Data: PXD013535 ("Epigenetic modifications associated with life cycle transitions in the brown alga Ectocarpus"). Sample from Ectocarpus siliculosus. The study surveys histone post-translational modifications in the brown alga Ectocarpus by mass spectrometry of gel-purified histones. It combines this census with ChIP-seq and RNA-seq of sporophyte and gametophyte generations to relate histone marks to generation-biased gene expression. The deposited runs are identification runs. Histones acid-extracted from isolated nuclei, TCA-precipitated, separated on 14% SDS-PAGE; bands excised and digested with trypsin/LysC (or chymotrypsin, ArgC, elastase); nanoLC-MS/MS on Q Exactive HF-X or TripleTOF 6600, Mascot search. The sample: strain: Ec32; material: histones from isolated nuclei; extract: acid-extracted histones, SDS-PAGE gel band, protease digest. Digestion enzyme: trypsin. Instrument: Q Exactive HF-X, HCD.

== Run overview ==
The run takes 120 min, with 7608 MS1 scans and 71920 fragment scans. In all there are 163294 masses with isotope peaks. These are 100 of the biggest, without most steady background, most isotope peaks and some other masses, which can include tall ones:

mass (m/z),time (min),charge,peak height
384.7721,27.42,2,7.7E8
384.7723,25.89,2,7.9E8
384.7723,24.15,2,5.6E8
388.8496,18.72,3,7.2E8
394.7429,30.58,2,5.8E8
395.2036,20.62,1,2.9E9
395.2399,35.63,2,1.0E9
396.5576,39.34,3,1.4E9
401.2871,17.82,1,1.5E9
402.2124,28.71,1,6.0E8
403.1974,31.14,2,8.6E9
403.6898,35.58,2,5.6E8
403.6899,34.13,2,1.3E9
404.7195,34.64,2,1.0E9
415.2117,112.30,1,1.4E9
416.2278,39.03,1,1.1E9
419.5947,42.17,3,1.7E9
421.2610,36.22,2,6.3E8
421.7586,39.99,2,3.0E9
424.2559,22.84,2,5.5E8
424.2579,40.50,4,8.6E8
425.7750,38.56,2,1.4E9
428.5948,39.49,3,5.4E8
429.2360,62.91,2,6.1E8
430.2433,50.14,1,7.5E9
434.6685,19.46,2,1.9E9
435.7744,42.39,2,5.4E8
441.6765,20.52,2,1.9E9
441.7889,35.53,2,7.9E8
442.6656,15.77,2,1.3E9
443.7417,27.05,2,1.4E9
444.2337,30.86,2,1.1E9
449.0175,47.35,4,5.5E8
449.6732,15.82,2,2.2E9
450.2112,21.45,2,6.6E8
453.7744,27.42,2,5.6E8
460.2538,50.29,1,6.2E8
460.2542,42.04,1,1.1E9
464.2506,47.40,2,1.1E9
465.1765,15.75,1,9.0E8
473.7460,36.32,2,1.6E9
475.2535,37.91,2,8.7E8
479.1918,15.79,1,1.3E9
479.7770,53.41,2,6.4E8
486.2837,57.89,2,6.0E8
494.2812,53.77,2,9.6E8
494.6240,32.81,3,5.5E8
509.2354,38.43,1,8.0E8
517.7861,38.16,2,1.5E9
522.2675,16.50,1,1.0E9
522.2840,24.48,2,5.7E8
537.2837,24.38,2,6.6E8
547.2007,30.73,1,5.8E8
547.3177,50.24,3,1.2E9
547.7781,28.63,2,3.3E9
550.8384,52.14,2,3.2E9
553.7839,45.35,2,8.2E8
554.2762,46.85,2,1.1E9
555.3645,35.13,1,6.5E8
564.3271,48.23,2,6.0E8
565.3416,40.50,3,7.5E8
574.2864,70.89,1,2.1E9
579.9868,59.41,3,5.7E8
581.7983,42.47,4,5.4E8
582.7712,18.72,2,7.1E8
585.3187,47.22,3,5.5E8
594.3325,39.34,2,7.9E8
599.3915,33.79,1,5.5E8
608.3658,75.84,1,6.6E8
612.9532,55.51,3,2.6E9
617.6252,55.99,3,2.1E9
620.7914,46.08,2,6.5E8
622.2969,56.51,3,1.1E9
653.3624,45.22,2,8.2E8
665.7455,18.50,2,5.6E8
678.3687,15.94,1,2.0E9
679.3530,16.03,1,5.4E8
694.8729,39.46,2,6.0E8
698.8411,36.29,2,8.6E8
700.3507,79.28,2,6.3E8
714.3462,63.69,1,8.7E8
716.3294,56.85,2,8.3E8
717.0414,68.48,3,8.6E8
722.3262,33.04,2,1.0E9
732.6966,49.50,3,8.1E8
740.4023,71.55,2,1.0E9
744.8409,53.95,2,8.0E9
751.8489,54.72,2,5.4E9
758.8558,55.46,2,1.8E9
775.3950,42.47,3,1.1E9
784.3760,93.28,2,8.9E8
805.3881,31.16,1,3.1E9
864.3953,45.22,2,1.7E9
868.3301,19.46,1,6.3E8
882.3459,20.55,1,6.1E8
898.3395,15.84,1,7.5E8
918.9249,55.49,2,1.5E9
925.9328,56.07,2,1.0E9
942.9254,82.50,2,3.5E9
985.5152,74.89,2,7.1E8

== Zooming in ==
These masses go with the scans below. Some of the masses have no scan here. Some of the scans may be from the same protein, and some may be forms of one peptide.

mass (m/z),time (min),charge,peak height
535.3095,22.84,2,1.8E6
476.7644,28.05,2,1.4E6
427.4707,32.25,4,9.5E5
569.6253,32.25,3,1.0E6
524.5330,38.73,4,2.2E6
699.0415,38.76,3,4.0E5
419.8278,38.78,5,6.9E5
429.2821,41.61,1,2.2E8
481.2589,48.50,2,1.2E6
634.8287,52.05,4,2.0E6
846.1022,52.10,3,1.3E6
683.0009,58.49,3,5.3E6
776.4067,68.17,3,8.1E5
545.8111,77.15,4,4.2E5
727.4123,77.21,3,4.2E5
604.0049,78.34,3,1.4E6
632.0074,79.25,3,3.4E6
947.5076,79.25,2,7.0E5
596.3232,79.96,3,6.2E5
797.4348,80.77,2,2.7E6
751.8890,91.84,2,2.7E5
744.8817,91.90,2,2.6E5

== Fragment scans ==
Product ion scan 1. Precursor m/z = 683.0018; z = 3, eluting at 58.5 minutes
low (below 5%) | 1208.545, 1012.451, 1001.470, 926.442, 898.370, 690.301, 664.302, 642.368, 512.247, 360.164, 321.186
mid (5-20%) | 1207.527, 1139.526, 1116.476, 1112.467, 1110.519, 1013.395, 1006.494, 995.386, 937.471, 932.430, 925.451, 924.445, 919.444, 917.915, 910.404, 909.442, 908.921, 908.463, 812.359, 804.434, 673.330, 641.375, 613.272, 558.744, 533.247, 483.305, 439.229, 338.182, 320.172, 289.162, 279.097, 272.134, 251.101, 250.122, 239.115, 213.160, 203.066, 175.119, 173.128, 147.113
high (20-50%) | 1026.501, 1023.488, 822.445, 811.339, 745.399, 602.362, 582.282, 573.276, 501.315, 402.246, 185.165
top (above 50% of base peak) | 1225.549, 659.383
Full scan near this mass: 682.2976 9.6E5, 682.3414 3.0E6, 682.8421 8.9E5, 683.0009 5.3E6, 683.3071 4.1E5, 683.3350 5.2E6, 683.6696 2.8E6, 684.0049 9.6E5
Annotated peaks: {"y1": 175.12, "a2": 185.17, "internal DS": 203.07, "b2": 213.16, "internal DY-CO": 251.10, "y2-NH3": 272.13, "internal DY": 279.10, "y2": 289.16, "y6-H2O++": 321.19, "y3": 402.25, "b4": 483.31, "y4": 501.32, "b8++": 512.25, "internal NRFD": 533.25, "y5": 602.36, "b10++": 613.27, "y6-H2O": 641.38, "y6": 659.38, "b6": 745.40, "y7-H2O": 804.43, "y7": 822.45, "b7": 908.46, "y15-H2O++": 908.92, "y15++": 917.92, "y8": 937.47, "y9-H2O": 1006.49, "b8": 1023.49, "b9": 1110.52, "y10": 1139.53, "b10-H2O": 1207.53, "b10": 1225.55}
Candidates, best first:
* LVNRFDYDSDYGTVLNR (0.99)

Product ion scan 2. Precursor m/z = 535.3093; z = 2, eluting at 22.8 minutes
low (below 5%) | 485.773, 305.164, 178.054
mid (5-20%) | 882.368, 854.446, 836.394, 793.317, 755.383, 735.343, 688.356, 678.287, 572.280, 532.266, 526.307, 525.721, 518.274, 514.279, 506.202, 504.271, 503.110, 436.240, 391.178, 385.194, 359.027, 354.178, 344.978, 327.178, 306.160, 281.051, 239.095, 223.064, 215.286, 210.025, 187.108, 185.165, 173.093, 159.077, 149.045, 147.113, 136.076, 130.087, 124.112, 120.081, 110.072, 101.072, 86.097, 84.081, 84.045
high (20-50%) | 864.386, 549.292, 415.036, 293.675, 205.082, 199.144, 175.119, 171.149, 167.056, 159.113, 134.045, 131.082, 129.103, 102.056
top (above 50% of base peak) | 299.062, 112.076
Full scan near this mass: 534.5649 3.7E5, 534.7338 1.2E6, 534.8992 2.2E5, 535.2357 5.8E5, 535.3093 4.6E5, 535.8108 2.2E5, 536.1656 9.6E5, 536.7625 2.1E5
Annotated peaks: {"a2": 171.15, "y1": 175.12, "b2": 199.14, "y5++": 293.68, "y8++": 436.24, "y9++": 485.77, "precursor-H2O++": 526.31, "y7-NH3": 755.38, "y8-NH3": 854.45}
Candidates, best first:
* VVVADSRAPR (0.90)

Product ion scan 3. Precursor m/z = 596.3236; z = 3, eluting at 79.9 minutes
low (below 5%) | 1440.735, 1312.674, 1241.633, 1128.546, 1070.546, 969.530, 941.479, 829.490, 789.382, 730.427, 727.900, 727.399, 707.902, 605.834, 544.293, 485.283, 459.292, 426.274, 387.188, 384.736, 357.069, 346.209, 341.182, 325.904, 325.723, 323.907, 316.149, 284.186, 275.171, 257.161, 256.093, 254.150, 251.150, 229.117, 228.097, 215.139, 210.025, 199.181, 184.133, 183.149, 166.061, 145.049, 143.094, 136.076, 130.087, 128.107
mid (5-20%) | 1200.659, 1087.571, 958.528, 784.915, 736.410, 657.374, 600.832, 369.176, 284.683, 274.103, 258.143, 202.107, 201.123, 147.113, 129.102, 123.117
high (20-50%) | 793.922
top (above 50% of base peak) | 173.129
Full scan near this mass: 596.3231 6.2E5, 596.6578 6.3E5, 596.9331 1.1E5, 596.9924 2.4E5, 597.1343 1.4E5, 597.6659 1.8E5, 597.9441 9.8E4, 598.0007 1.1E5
Annotated peaks: {"y1-H2O": 129.10, "y1-NH3": 130.09, "y1": 147.11, "a2": 173.13, "b2": 201.12, "internal TL": 215.14, "internal LD": 229.12, "internal DGT-H2O": 256.09, "y2-H2O": 257.16, "y2-NH3": 258.14, "internal DGT": 274.10, "y2": 275.17, "b3": 316.15, "y3": 346.21, "internal LDGT": 387.19, "y4": 459.29, "y9++": 544.29, "y10++": 600.83, "y11++": 657.37, "y12++": 707.90, "y13-H2O++": 727.40, "y13-NH3++": 727.90, "y6": 730.43, "y13++": 736.41, "y14-H2O++": 784.92, "y14++": 793.92, "y7": 829.49, "y8": 958.53, "y9-NH3": 1070.55, "y9": 1087.57, "y10": 1200.66}
Candidates, best first:
* SLDGTLLEEVRDIAQK (0.99)

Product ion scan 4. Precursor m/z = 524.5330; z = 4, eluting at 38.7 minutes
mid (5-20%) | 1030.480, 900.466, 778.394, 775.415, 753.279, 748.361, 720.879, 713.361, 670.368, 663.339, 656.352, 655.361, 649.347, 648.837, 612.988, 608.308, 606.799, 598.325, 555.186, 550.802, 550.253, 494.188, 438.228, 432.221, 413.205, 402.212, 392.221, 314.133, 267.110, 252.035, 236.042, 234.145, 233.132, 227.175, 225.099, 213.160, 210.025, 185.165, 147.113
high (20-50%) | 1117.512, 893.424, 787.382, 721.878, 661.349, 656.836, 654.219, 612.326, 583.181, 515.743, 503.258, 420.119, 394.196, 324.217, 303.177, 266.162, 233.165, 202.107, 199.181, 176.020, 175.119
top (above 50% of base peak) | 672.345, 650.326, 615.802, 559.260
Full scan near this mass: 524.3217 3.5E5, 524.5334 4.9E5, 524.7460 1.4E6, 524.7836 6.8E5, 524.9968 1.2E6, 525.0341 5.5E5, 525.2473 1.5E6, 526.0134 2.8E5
Annotated peaks: {"y1": 175.12, "a2": 233.17, "y2": 303.18, "internal PDT": 314.13, "y6++": 394.20, "internal PDTV": 413.21, "y3": 432.22, "y11+++": 438.23, "y4": 503.26, "y9++": 550.80, "b10++": 598.33, "y10++": 608.31, "y15+++": 612.33, "y5": 650.33, "b5": 655.36, "y11++": 656.84, "y16+++": 661.35, "y12++": 720.88, "y6": 787.38, "y7": 900.47}
Candidates, best first:
* LFKEHKPDTVIHFAEQR (0.99)
Probable second peptide in the scan: C[+57.0215]SGDYAVLISHDEEKGTSK (4+, m/z 524.75): y1 147.11, y2 234.15, b4 420.12, b5 583.18, y6 649.35, b6 654.22, y7 778.39, y8 893.42, y9 1030.48, y10 1117.51

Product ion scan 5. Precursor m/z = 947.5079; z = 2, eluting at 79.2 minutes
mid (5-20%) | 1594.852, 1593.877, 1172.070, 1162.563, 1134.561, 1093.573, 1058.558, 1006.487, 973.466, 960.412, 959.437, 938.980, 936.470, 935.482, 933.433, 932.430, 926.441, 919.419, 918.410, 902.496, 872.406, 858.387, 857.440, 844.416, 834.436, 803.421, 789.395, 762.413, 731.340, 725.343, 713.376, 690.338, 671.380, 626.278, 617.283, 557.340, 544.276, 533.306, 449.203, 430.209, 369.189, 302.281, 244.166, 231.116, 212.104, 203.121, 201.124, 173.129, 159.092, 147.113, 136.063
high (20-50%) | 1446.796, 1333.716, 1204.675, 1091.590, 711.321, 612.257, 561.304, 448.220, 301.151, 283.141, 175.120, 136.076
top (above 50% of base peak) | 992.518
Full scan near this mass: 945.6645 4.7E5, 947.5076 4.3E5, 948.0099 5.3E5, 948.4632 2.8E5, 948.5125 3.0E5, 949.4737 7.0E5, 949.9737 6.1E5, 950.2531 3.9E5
Annotated peaks: {"imm. Y": 136.08, "y1": 175.12, "internal NP": 212.10, "b3-H2O": 283.14, "b3": 301.15, "b4-H2O": 430.21, "b4": 448.22, "a5": 533.31, "b5-NH3": 544.28, "y5": 557.34, "b5": 561.30, "y6": 671.38, "b6": 690.34, "b7": 803.42, "y7": 834.44, "b8": 902.50, "y8": 935.48, "precursor-NH3++": 938.98, "y9": 992.52, "y10": 1091.59, "y11": 1204.68, "y12": 1333.72, "y13": 1446.80, "y14": 1593.88}
Candidates, best first:
* DGKFIELVGTYNPLATR (0.99)

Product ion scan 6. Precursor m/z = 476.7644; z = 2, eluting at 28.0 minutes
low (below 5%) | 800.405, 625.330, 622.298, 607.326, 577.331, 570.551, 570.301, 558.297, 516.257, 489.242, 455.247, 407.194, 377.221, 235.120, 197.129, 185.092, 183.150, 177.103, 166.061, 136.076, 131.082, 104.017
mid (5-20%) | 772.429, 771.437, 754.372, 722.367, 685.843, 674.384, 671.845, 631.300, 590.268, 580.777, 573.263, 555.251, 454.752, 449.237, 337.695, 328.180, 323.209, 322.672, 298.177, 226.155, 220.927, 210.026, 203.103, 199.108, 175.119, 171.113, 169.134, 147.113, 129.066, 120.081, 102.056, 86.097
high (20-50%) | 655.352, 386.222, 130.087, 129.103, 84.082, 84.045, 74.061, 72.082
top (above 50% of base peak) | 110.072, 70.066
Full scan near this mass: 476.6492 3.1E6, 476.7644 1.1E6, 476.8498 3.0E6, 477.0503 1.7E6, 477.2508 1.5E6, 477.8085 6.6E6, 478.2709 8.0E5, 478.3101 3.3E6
Annotated peaks: {"imm. P": 70.07, "imm. V": 72.08, "a1": 74.06, "a2": 171.11, "y1": 175.12, "b2": 199.11, "b3": 298.18, "y7++": 328.18, "b4-H2O": 377.22, "y6": 558.30, "y7": 655.35}
Candidates, best first:
* TPVPSAAGPR (0.90)
Probable second peptide in the scan: TEREGVGFNRDPIHPPKGSGTK (5+, m/z 476.65): y1 147.11, y5 449.24, b5 573.26, y6 577.33, y7 674.38, y8 771.44

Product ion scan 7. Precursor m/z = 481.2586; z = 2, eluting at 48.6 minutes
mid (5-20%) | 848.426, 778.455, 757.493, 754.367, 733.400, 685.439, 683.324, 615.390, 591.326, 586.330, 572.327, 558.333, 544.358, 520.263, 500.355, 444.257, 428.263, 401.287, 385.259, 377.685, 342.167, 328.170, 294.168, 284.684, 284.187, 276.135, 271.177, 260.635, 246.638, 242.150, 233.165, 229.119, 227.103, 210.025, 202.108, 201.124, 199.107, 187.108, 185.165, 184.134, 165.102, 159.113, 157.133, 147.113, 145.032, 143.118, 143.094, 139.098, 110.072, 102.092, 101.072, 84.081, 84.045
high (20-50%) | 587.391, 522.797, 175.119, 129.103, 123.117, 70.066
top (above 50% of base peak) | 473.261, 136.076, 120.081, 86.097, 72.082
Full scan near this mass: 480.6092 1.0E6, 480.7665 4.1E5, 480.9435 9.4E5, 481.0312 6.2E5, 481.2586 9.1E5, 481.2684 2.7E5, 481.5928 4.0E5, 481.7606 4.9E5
Annotated peaks: {"imm. P": 70.07, "imm. L/I": 86.10, "imm. F": 120.08, "y1": 175.12, "a2": 201.12, "b2": 229.12, "y5": 586.33, "y6": 733.40, "y7": 848.43}
Candidates, best first:
* IDFISNPR (0.95)
Probable second peptide in the scan: RHPEYAVSVLLR (3+, m/z 480.61): b2 294.17, y3 401.29, y4 500.36, b4 520.26, y5 587.39, b5 683.32, b6 754.37, y7 757.49

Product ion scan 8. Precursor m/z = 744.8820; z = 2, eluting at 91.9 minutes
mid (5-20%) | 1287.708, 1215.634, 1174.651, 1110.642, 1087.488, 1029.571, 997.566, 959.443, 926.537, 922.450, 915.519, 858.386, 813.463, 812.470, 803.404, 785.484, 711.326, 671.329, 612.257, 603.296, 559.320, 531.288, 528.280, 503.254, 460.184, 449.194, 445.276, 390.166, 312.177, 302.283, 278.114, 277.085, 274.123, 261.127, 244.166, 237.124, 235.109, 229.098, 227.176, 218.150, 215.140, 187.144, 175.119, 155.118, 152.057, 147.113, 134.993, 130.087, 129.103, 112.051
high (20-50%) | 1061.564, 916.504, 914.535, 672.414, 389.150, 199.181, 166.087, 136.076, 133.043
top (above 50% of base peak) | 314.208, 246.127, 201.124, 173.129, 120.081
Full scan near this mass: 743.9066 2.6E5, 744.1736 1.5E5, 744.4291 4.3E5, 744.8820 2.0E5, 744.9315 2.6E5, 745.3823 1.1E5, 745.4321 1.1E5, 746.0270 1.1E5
Annotated peaks: {"imm. F": 120.08, "y1-H2O": 129.10, "y1-NH3": 130.09, "a1": 133.04, "imm. Y": 136.08, "y1": 147.11, "y2-NH3": 201.12, "y2": 218.15, "a2": 246.13, "b2": 274.12, "b3": 389.15, "b4": 460.18, "y4": 528.28, "y6": 803.40, "y7": 916.50, "y8": 1029.57, "y10": 1215.63}
Candidates, best first:
* C[+57.0215]LDALLFQFYAK (0.99)
Probable second peptide in the scan: TVLIM[+15.9949]ELINNIAK (2+, m/z 744.43): b3 314.21, y4 445.28, y5 559.32, y7 785.48, y8 914.54, y9 1061.56, y10 1174.65

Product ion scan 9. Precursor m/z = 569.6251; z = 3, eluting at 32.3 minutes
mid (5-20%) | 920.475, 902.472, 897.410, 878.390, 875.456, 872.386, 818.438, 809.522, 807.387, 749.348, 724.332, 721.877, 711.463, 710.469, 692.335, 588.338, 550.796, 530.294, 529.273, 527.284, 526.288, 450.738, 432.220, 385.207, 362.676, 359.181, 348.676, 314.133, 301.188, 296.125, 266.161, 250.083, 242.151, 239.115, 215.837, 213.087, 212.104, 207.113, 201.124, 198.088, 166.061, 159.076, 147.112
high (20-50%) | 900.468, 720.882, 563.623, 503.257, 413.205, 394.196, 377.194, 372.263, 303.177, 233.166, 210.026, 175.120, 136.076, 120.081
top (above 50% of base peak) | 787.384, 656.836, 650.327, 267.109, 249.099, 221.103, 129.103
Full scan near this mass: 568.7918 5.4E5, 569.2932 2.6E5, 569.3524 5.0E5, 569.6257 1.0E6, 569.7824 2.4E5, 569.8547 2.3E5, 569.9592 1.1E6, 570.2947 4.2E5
Relative to scan 4, this peptide measures about 388.25 Da lighter. The peaks in common include that scan's y4, y5, y6, y6++, y7, y9++, y11++ and y12++. Moved by the same mass: that scan's b5 to 267.11 (b2 here).
Annotated peaks: {"imm. F": 120.08, "y1": 175.12, "internal TV": 201.12, "internal PD": 213.09, "a2": 239.12, "b2-H2O": 249.10, "internal HK": 266.16, "b2": 267.11, "internal PDT-H2O": 296.13, "y2": 303.18, "internal PDT": 314.13, "b3-H2O": 377.19, "y6++": 394.20, "internal PDTV": 413.21, "y3": 432.22, "y7++": 450.74, "y4": 503.26, "internal PDTVI": 526.29, "b9++": 529.27, "y9++": 550.80, "precursor-H2O+++": 563.62, "y5": 650.33, "y11++": 656.84, "y12++": 720.88, "y6": 787.38, "y7": 900.47, "b8-H2O": 902.47, "b8": 920.48}
Candidates, best first:
* EHKPDTVIHFAEQR (0.99)

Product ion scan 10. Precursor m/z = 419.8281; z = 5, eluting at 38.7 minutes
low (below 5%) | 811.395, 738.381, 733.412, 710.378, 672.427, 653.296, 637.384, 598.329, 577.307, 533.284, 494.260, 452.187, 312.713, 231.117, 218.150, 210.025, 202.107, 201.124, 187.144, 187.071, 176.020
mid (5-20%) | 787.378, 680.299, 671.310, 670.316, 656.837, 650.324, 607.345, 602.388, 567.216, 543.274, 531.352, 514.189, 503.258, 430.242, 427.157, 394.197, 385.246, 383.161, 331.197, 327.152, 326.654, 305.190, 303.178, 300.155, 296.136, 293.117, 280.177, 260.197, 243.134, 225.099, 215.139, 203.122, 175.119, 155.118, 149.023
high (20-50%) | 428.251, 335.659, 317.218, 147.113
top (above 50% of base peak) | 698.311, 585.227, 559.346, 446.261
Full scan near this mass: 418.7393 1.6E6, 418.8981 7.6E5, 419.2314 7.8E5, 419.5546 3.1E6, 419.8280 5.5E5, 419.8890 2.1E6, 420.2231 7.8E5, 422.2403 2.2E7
Same neutral mass as scan 4, at another charge and at about the same time. Shared peaks include that scan's b10++, y1, y2, y4, y5, y6++ and y11++.
Annotated peaks: {"y1": 175.12, "y2": 303.18, "y6++": 394.20, "y4": 503.26, "b10++": 598.33, "y5": 650.32, "y11++": 656.84}
Candidates, best first:
* LFKEHKPDTVIHFAEQR (0.90)

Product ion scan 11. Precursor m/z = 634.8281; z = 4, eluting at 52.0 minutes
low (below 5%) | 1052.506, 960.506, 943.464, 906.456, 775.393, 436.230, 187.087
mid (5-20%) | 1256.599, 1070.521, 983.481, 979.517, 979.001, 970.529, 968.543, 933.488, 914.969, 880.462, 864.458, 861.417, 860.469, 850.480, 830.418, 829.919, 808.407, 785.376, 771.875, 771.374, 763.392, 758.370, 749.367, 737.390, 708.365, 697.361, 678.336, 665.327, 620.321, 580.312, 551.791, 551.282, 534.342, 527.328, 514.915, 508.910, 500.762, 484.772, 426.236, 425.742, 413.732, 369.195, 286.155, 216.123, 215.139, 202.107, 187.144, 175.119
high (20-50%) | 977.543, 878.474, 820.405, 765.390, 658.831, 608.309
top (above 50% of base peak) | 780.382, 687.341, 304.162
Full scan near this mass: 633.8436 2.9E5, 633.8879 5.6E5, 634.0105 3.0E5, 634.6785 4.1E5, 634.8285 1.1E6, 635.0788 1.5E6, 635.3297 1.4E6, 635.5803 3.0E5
Annotated peaks: {"y1": 175.12, "a2": 187.14, "b2": 215.14, "y2-H2O": 286.16, "y2": 304.16, "internal PQTV": 426.24, "internal LHQG": 436.23, "y8++": 500.76, "y9++": 551.28, "b5": 580.31, "y10++": 608.31, "y11++": 658.83, "y12-H2O++": 678.34, "y12++": 687.34, "internal PQTVRD": 697.36, "b6": 708.37, "a7": 737.39, "b7": 765.39, "y13-H2O++": 771.37, "y13-NH3++": 771.88, "y13++": 780.38, "y21+++": 808.41, "y14++": 829.92, "y14++ isotope": 830.42, "a8": 850.48, "b8-H2O": 860.47, "b8": 878.47, "y16-NH3++": 906.46, "y16++": 914.97, "b9": 977.54, "y17++": 979.00}
Candidates, best first:
* LTDLHQGIVWGTNTPQTVRDER (0.99)

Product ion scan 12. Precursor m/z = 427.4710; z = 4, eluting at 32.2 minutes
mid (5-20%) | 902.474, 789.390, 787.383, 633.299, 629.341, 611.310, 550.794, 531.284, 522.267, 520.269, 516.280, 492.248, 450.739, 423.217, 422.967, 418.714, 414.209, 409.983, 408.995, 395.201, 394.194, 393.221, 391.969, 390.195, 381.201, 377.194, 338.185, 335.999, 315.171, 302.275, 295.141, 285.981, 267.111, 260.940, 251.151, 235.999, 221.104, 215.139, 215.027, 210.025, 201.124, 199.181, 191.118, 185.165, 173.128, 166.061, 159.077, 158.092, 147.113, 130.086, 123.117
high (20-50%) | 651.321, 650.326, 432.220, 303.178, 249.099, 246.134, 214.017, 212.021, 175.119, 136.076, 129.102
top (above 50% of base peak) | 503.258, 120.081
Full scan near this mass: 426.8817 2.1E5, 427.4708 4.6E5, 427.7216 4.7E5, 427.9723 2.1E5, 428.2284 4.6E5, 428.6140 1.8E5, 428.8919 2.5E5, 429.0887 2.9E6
The same neutral mass as scan 9, at another charge and at about the same time. The peaks in common include that scan's y2, y3, y4, y5, y6, y6++, y7++ and y9++.
Annotated peaks: {"imm. F": 120.08, "y1-NH3": 158.09, "internal TV-CO": 173.13, "y1": 175.12, "internal TV": 201.12, "b2-H2O": 249.10, "internal IH": 251.15, "b2": 267.11, "b5-H2O++": 295.14, "y2": 303.18, "b3-H2O": 377.19, "y6++": 394.19, "b3": 395.20, "y3-H2O": 414.21, "precursor-H2O++++": 422.97, "precursor-NH3++++": 423.22, "y3": 432.22, "y7++": 450.74, "y4": 503.26, "b9-H2O++": 520.27, "y9++": 550.79, "y5-NH3": 633.30, "y5": 650.33, "y6": 787.38, "b7-H2O": 789.39, "b8-H2O": 902.47}
Candidates, best first:
* EHKPDTVIHFAEQR (0.99)

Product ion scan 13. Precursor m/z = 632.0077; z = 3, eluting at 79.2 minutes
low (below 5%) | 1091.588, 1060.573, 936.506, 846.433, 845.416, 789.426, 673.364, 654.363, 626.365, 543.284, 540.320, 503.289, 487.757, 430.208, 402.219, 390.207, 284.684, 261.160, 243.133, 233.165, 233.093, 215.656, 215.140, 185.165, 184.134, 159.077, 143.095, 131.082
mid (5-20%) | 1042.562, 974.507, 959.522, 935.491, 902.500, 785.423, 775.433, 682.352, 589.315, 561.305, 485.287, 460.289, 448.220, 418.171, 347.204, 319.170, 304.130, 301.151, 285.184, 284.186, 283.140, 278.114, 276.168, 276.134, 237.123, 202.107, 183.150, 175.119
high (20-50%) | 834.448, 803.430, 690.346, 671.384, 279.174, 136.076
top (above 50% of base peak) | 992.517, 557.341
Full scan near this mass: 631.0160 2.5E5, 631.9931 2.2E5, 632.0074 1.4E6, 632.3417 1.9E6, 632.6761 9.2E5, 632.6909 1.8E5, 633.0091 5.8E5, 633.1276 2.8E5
The same neutral mass as scan 5, at another charge and at about the same time. The peaks in common include scan 5's b8, y1, y5, y6, y7, y8, y9 and y10.
Annotated peaks: {"internal GT-CO": 131.08, "imm. Y": 136.08, "internal GT": 159.08, "y1": 175.12, "internal IE-CO": 215.14, "internal FI-CO": 233.17, "internal IE": 243.13, "internal FI": 261.16, "y2": 276.17, "internal YN": 278.11, "y5++": 279.17, "b3-H2O": 283.14, "b3": 301.15, "y3": 347.20, "b7++": 402.22, "b4-H2O": 430.21, "b4": 448.22, "y4": 460.29, "y9-H2O++": 487.76, "internal FIEL": 503.29, "y5-NH3": 540.32, "y5": 557.34, "b5": 561.31, "y6-NH3": 654.36, "y6": 671.38, "b6": 690.35, "a7": 775.43, "b7-H2O": 785.42, "b7": 803.43, "y7": 834.45, "b8": 902.50, "y8": 935.49, "b9": 959.52, "y9-H2O": 974.51, "y9": 992.52, "b10-H2O": 1042.56, "b10": 1060.57, "y10": 1091.59}
Candidates, best first:
* DGKFIELVGTYNPLATR (0.99)

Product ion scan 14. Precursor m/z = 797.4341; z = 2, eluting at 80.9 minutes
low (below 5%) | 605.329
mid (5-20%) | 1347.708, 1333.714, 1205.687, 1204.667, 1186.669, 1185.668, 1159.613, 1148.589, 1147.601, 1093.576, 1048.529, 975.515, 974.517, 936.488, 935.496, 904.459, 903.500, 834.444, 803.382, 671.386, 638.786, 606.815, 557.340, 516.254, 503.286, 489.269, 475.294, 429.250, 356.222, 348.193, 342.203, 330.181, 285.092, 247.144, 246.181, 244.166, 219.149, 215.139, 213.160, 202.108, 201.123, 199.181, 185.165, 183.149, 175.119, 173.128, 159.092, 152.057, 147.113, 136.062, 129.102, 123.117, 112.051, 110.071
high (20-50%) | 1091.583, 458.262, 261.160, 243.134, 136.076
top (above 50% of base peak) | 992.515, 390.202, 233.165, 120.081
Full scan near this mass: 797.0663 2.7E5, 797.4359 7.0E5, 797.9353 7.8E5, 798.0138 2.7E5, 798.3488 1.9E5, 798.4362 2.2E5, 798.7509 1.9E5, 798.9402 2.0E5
Compared with scan 5, this peptide measures about 300.15 Da lighter. Recurring here: that scan's y5, y6, y7, y8, y9, y10, y11 and y12. Shifted by that mass: scan 5's b5 to 261.16 (b2 here), b7 to 503.29 (b4 here).
Annotated peaks: {"imm. F": 120.08, "imm. Y": 136.08, "y1": 175.12, "internal LV-CO": 185.17, "internal LV": 213.16, "internal IE-CO": 215.14, "a2": 233.17, "internal IE": 243.13, "b2": 261.16, "internal ELV": 342.20, "b3": 390.20, "a4": 475.29, "b4": 503.29, "y5": 557.34, "y6": 671.39, "y7": 834.44, "y8": 935.50, "y9": 992.52, "y10": 1091.58, "y11": 1204.67, "y12": 1333.71}
Candidates, best first:
* FIELVGTYNPLATR (0.99)

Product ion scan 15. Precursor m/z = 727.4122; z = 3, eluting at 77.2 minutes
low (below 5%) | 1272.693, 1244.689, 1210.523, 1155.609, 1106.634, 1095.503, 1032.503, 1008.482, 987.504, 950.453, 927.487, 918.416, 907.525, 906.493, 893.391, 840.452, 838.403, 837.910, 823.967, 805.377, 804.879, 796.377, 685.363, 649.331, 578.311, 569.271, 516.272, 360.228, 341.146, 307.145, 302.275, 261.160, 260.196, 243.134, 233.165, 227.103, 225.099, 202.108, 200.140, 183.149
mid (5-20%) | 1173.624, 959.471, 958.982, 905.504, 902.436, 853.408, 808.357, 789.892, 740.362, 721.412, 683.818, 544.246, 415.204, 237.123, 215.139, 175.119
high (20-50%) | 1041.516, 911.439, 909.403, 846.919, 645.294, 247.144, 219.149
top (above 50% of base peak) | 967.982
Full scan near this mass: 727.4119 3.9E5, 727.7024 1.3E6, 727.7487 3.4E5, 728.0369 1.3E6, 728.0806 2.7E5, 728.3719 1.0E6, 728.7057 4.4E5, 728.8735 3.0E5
Annotated peaks: {"a2": 215.14, "b2": 243.13, "y2": 260.20, "b4-H2O": 516.27, "precursor-H2O+++": 721.41, "y14++": 823.97, "y15++": 905.50, "y7": 907.53, "y9": 1106.63}
Candidates, best first:
* EIKYVNIDVAKEYELLLK (0.90)

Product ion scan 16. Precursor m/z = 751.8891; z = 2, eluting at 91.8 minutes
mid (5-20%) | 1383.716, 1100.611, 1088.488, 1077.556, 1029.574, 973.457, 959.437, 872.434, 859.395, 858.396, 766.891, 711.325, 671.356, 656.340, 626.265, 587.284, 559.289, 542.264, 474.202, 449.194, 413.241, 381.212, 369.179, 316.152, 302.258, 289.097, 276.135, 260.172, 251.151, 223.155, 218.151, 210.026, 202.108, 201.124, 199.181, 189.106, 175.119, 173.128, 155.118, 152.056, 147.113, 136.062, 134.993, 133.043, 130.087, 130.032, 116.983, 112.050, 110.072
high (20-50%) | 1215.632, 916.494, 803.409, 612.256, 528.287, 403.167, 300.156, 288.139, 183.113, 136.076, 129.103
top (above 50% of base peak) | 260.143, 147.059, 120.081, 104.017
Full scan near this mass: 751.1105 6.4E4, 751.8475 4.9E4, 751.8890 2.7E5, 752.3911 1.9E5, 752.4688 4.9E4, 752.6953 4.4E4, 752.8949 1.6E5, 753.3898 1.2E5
Relative to scan 8, the neutral mass is about 14.01 Da heavier. Shared peaks include scan 8's y1, y2, y4, y6, y7, y8 and y10. Shifted by that mass: that scan's b2 to 288.14, b3 to 403.17, b4 to 474.20.
Annotated peaks: {"imm. F": 120.08, "y1-H2O": 129.10, "y1-NH3": 130.09, "imm. Y": 136.08, "a1": 147.06, "y1": 147.11, "y2-NH3": 201.12, "y2": 218.15, "a2": 260.14, "internal FQ": 276.14, "b2": 288.14, "internal LDA": 300.16, "y3": 381.21, "b3": 403.17, "internal LDAL": 413.24, "b4": 474.20, "y4": 528.29, "a5": 559.29, "b5": 587.28, "y5": 656.34, "y6": 803.41, "y7": 916.49, "y8": 1029.57, "y9": 1100.61, "y10": 1215.63}
Candidates, best first:
* C[+71.0371]LDALLFQFYAK (0.70)

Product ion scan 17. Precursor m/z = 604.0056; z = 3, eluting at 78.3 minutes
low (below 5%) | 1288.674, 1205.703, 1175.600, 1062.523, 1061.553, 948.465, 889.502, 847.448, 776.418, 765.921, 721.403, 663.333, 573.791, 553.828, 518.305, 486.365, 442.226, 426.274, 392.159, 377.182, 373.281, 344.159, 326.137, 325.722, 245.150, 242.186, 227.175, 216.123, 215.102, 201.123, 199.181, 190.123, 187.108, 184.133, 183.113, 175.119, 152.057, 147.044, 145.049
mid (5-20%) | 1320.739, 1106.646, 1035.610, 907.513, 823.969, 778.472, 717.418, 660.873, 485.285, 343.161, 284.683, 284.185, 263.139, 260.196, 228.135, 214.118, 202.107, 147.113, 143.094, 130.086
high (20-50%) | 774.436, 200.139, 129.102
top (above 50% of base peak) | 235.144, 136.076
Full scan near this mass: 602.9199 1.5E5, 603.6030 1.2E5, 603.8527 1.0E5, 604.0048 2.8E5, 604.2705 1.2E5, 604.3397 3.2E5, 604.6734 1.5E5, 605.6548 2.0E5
Compared with scan 15, the neutral mass is about 370.22 Da lighter. Shared peaks include scan 15's y2, y7, y9 and y14++.
Annotated peaks: {"y1-H2O": 129.10, "y1-NH3": 130.09, "imm. Y": 136.08, "y1": 147.11, "internal DV-CO": 187.11, "internal LL-CO": 199.18, "internal AK": 200.14, "internal VN": 214.12, "internal DV": 215.10, "internal LL": 227.18, "internal NI": 228.14, "a2": 235.14, "y2-H2O": 242.19, "y2": 260.20, "b2": 263.14, "internal NID": 343.16, "y3": 373.28, "b3": 377.18, "internal VNID": 442.23, "y4": 486.37, "y8++": 518.31, "y9++": 553.83, "y11++": 660.87, "y12++": 717.42, "y13-NH3++": 765.92, "y13++": 774.44, "y6": 778.47, "y14++": 823.97, "y7-H2O": 889.50, "y7": 907.51, "y8": 1035.61, "y9": 1106.65, "y10": 1205.70, "y11": 1320.74}
Candidates, best first:
* YVNIDVAKEYELLLK (0.99)

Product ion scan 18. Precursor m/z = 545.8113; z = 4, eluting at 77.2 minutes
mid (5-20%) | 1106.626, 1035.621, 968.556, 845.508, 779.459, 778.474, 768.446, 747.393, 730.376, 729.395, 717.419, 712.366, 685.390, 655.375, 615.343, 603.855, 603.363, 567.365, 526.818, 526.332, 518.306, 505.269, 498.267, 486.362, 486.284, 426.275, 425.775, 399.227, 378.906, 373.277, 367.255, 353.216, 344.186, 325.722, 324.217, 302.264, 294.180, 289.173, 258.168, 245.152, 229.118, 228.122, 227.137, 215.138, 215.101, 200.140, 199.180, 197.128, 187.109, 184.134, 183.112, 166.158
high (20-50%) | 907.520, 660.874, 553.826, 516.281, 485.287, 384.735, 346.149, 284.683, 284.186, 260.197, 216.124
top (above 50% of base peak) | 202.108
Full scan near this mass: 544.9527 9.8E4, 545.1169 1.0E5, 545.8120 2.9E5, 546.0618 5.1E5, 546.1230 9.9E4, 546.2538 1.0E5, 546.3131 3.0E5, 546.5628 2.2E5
The same neutral mass as scan 15, in a different charge state and at about the same time. The peaks in common include scan 15's y2, y7 and y9.
Annotated peaks: {"a2": 215.14, "y2": 260.20, "b3-H2O": 353.22, "y3": 373.28, "y4": 486.36, "b4-H2O": 516.28, "y8++": 518.31, "y9++": 553.83, "y10++": 603.36, "b5-H2O": 615.34, "y11++": 660.87, "y12++": 717.42, "b6-H2O": 729.40, "b6-NH3": 730.38, "b6": 747.39, "y6": 778.47, "y7": 907.52, "y8": 1035.62, "y9": 1106.63}
Candidates, best first:
* EIKYVNIDVAKEYELLLK (0.99)

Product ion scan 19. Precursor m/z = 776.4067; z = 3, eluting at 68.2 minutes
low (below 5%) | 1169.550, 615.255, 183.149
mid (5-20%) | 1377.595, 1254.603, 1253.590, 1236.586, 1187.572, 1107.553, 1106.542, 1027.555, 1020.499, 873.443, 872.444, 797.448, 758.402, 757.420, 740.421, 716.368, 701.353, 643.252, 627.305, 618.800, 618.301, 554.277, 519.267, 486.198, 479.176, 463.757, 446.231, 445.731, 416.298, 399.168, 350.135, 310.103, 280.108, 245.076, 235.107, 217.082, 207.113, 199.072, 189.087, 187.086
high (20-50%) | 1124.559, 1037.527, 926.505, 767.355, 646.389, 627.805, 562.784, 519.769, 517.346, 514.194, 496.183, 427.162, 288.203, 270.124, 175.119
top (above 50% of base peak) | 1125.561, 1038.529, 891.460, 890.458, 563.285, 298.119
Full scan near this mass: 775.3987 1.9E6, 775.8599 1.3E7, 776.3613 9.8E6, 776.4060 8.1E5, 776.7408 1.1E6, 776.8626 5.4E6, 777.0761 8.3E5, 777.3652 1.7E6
Annotated peaks: {"y1": 175.12, "y8++": 463.76, "b12++": 701.35, "y6": 716.37, "y8": 926.51, "y9": 1027.56, "b10": 1187.57}
Candidates, best first:
* R[+14.0157]IDLELGC[+57.0215]ESLTPIQSPQTR (0.60)

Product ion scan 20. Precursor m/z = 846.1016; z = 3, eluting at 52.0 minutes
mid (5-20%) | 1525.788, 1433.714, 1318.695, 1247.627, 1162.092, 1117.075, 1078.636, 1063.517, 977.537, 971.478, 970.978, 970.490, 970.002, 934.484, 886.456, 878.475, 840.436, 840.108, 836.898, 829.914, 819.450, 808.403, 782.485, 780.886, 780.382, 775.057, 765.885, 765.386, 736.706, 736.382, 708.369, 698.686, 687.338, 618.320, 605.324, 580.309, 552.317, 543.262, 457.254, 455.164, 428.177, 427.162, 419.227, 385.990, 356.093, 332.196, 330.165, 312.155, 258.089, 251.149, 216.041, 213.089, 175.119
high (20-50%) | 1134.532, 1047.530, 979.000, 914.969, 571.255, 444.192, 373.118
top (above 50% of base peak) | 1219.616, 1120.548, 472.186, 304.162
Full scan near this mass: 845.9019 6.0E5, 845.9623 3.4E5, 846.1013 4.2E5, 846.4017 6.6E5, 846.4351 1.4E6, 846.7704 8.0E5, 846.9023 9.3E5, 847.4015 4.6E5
The same neutral mass as scan 11, at another charge and at about the same time. Shared peaks include that scan's b9, y1, y2, y12++, y13++, y14++, y16++ and y17++.
Annotated peaks: {"y1": 175.12, "y2": 304.16, "b3-H2O": 312.16, "b3": 330.17, "a5": 552.32, "b5": 580.31, "y12++": 687.34, "b6": 708.37, "y19+++": 736.38, "b7": 765.39, "y13++": 780.38, "y13++ isotope": 780.89, "b15-H2O++": 808.40, "y14++": 829.91, "precursor-H2O+++": 840.11, "precursor-NH3+++": 840.44, "b8": 878.48, "y15++": 886.46, "y16++": 914.97, "y17-H2O++": 970.00, "y17-NH3++": 970.49, "b9": 977.54, "y17++": 979.00, "y18++": 1047.53, "b20++": 1117.08}
Candidates, best first:
* LTDLHQGIVWGTNTPQTVRDER (0.90)
Probable second peptide in the scan: C[+57.0215]PDVVGEDTISVSGGAK (2+, m/z 845.90): b2 258.09, y4 332.20, b3 373.12, y5 419.23, b4 472.19, b5 571.26, y7 605.32, y10 934.48, y12 1120.55, y13 1219.62, y15 1433.71

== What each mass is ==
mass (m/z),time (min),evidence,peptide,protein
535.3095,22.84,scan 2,VVVADSRAPR,30S ribosomal protein S16 (D8LTT8)
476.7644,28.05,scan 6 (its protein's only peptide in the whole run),TPVPSAAGPR,Vta1 C-terminal domain-containing protein (D8LGK2) (rests on one peptide)
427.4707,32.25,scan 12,EHKPDTVIHFAEQR,"UDP-sulfoquinovose synthase, plastid (D8LSQ1)"
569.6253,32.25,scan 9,EHKPDTVIHFAEQR,"UDP-sulfoquinovose synthase, plastid (D8LSQ1)"
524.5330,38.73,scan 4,LFKEHKPDTVIHFAEQR,"UDP-sulfoquinovose synthase, plastid (D8LSQ1)"
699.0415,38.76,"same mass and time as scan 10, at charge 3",LFKEHKPDTVIHFAEQR,"UDP-sulfoquinovose synthase, plastid (D8LSQ1)"
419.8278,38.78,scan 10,LFKEHKPDTVIHFAEQR,"UDP-sulfoquinovose synthase, plastid (D8LSQ1)"
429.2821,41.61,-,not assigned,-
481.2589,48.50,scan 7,IDFISNPR,"UDP-sulfoquinovose synthase, plastid (D8LSQ1)"
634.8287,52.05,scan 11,LTDLHQGIVWGTNTPQTVRDER,"UDP-sulfoquinovose synthase, plastid (D8LSQ1)"
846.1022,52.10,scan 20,LTDLHQGIVWGTNTPQTVRDER,"UDP-sulfoquinovose synthase, plastid (D8LSQ1)"
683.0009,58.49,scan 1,LVNRFDYDSDYGTVLNR,"UDP-sulfoquinovose synthase, plastid (D8LSQ1)"
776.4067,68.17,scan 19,R[+14.0157]IDLELGC[+57.0215]ESLTPIQSPQTR (uncertain),"UDP-sulfoquinovose synthase, plastid (D8LSQ1), if the peptide is right"
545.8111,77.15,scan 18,EIKYVNIDVAKEYELLLK,"UDP-sulfoquinovose synthase, plastid (D8LSQ1)"
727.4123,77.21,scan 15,EIKYVNIDVAKEYELLLK,"UDP-sulfoquinovose synthase, plastid (D8LSQ1)"
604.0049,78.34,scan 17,YVNIDVAKEYELLLK,"UDP-sulfoquinovose synthase, plastid (D8LSQ1)"
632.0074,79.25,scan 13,DGKFIELVGTYNPLATR,30S ribosomal protein S16 (D8LTT8)
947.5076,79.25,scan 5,DGKFIELVGTYNPLATR,30S ribosomal protein S16 (D8LTT8)
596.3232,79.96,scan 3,SLDGTLLEEVRDIAQK,"UDP-sulfoquinovose synthase, plastid (D8LSQ1)"
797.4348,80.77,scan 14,FIELVGTYNPLATR,30S ribosomal protein S16 (D8LTT8)
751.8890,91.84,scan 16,C[+71.0371]LDALLFQFYAK (uncertain),"UDP-sulfoquinovose synthase, plastid (D8LSQ1), if the peptide is right"
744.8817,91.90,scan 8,C[+57.0215]LDALLFQFYAK,"UDP-sulfoquinovose synthase, plastid (D8LSQ1)"

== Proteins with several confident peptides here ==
- Scans 1, 3, 4, 7, 8, 9, 10, 11, 12, 15, 17, 18 and 20: 9 peptides of UDP-sulfoquinovose synthase, plastid (Esi_0076_0039, D8LSQ1). These scans cover residues 157-191, 280-291, 297-335, 409-416 and 440-455 of its 502 residues. Scans 16 and 19 may belong here too.
- Scans 2, 5, 13 and 14: 3 peptides of 30S ribosomal protein S16 (Esi_0009_0163, D8LTT8). These scans cover residues 20-46 of its 263 residues.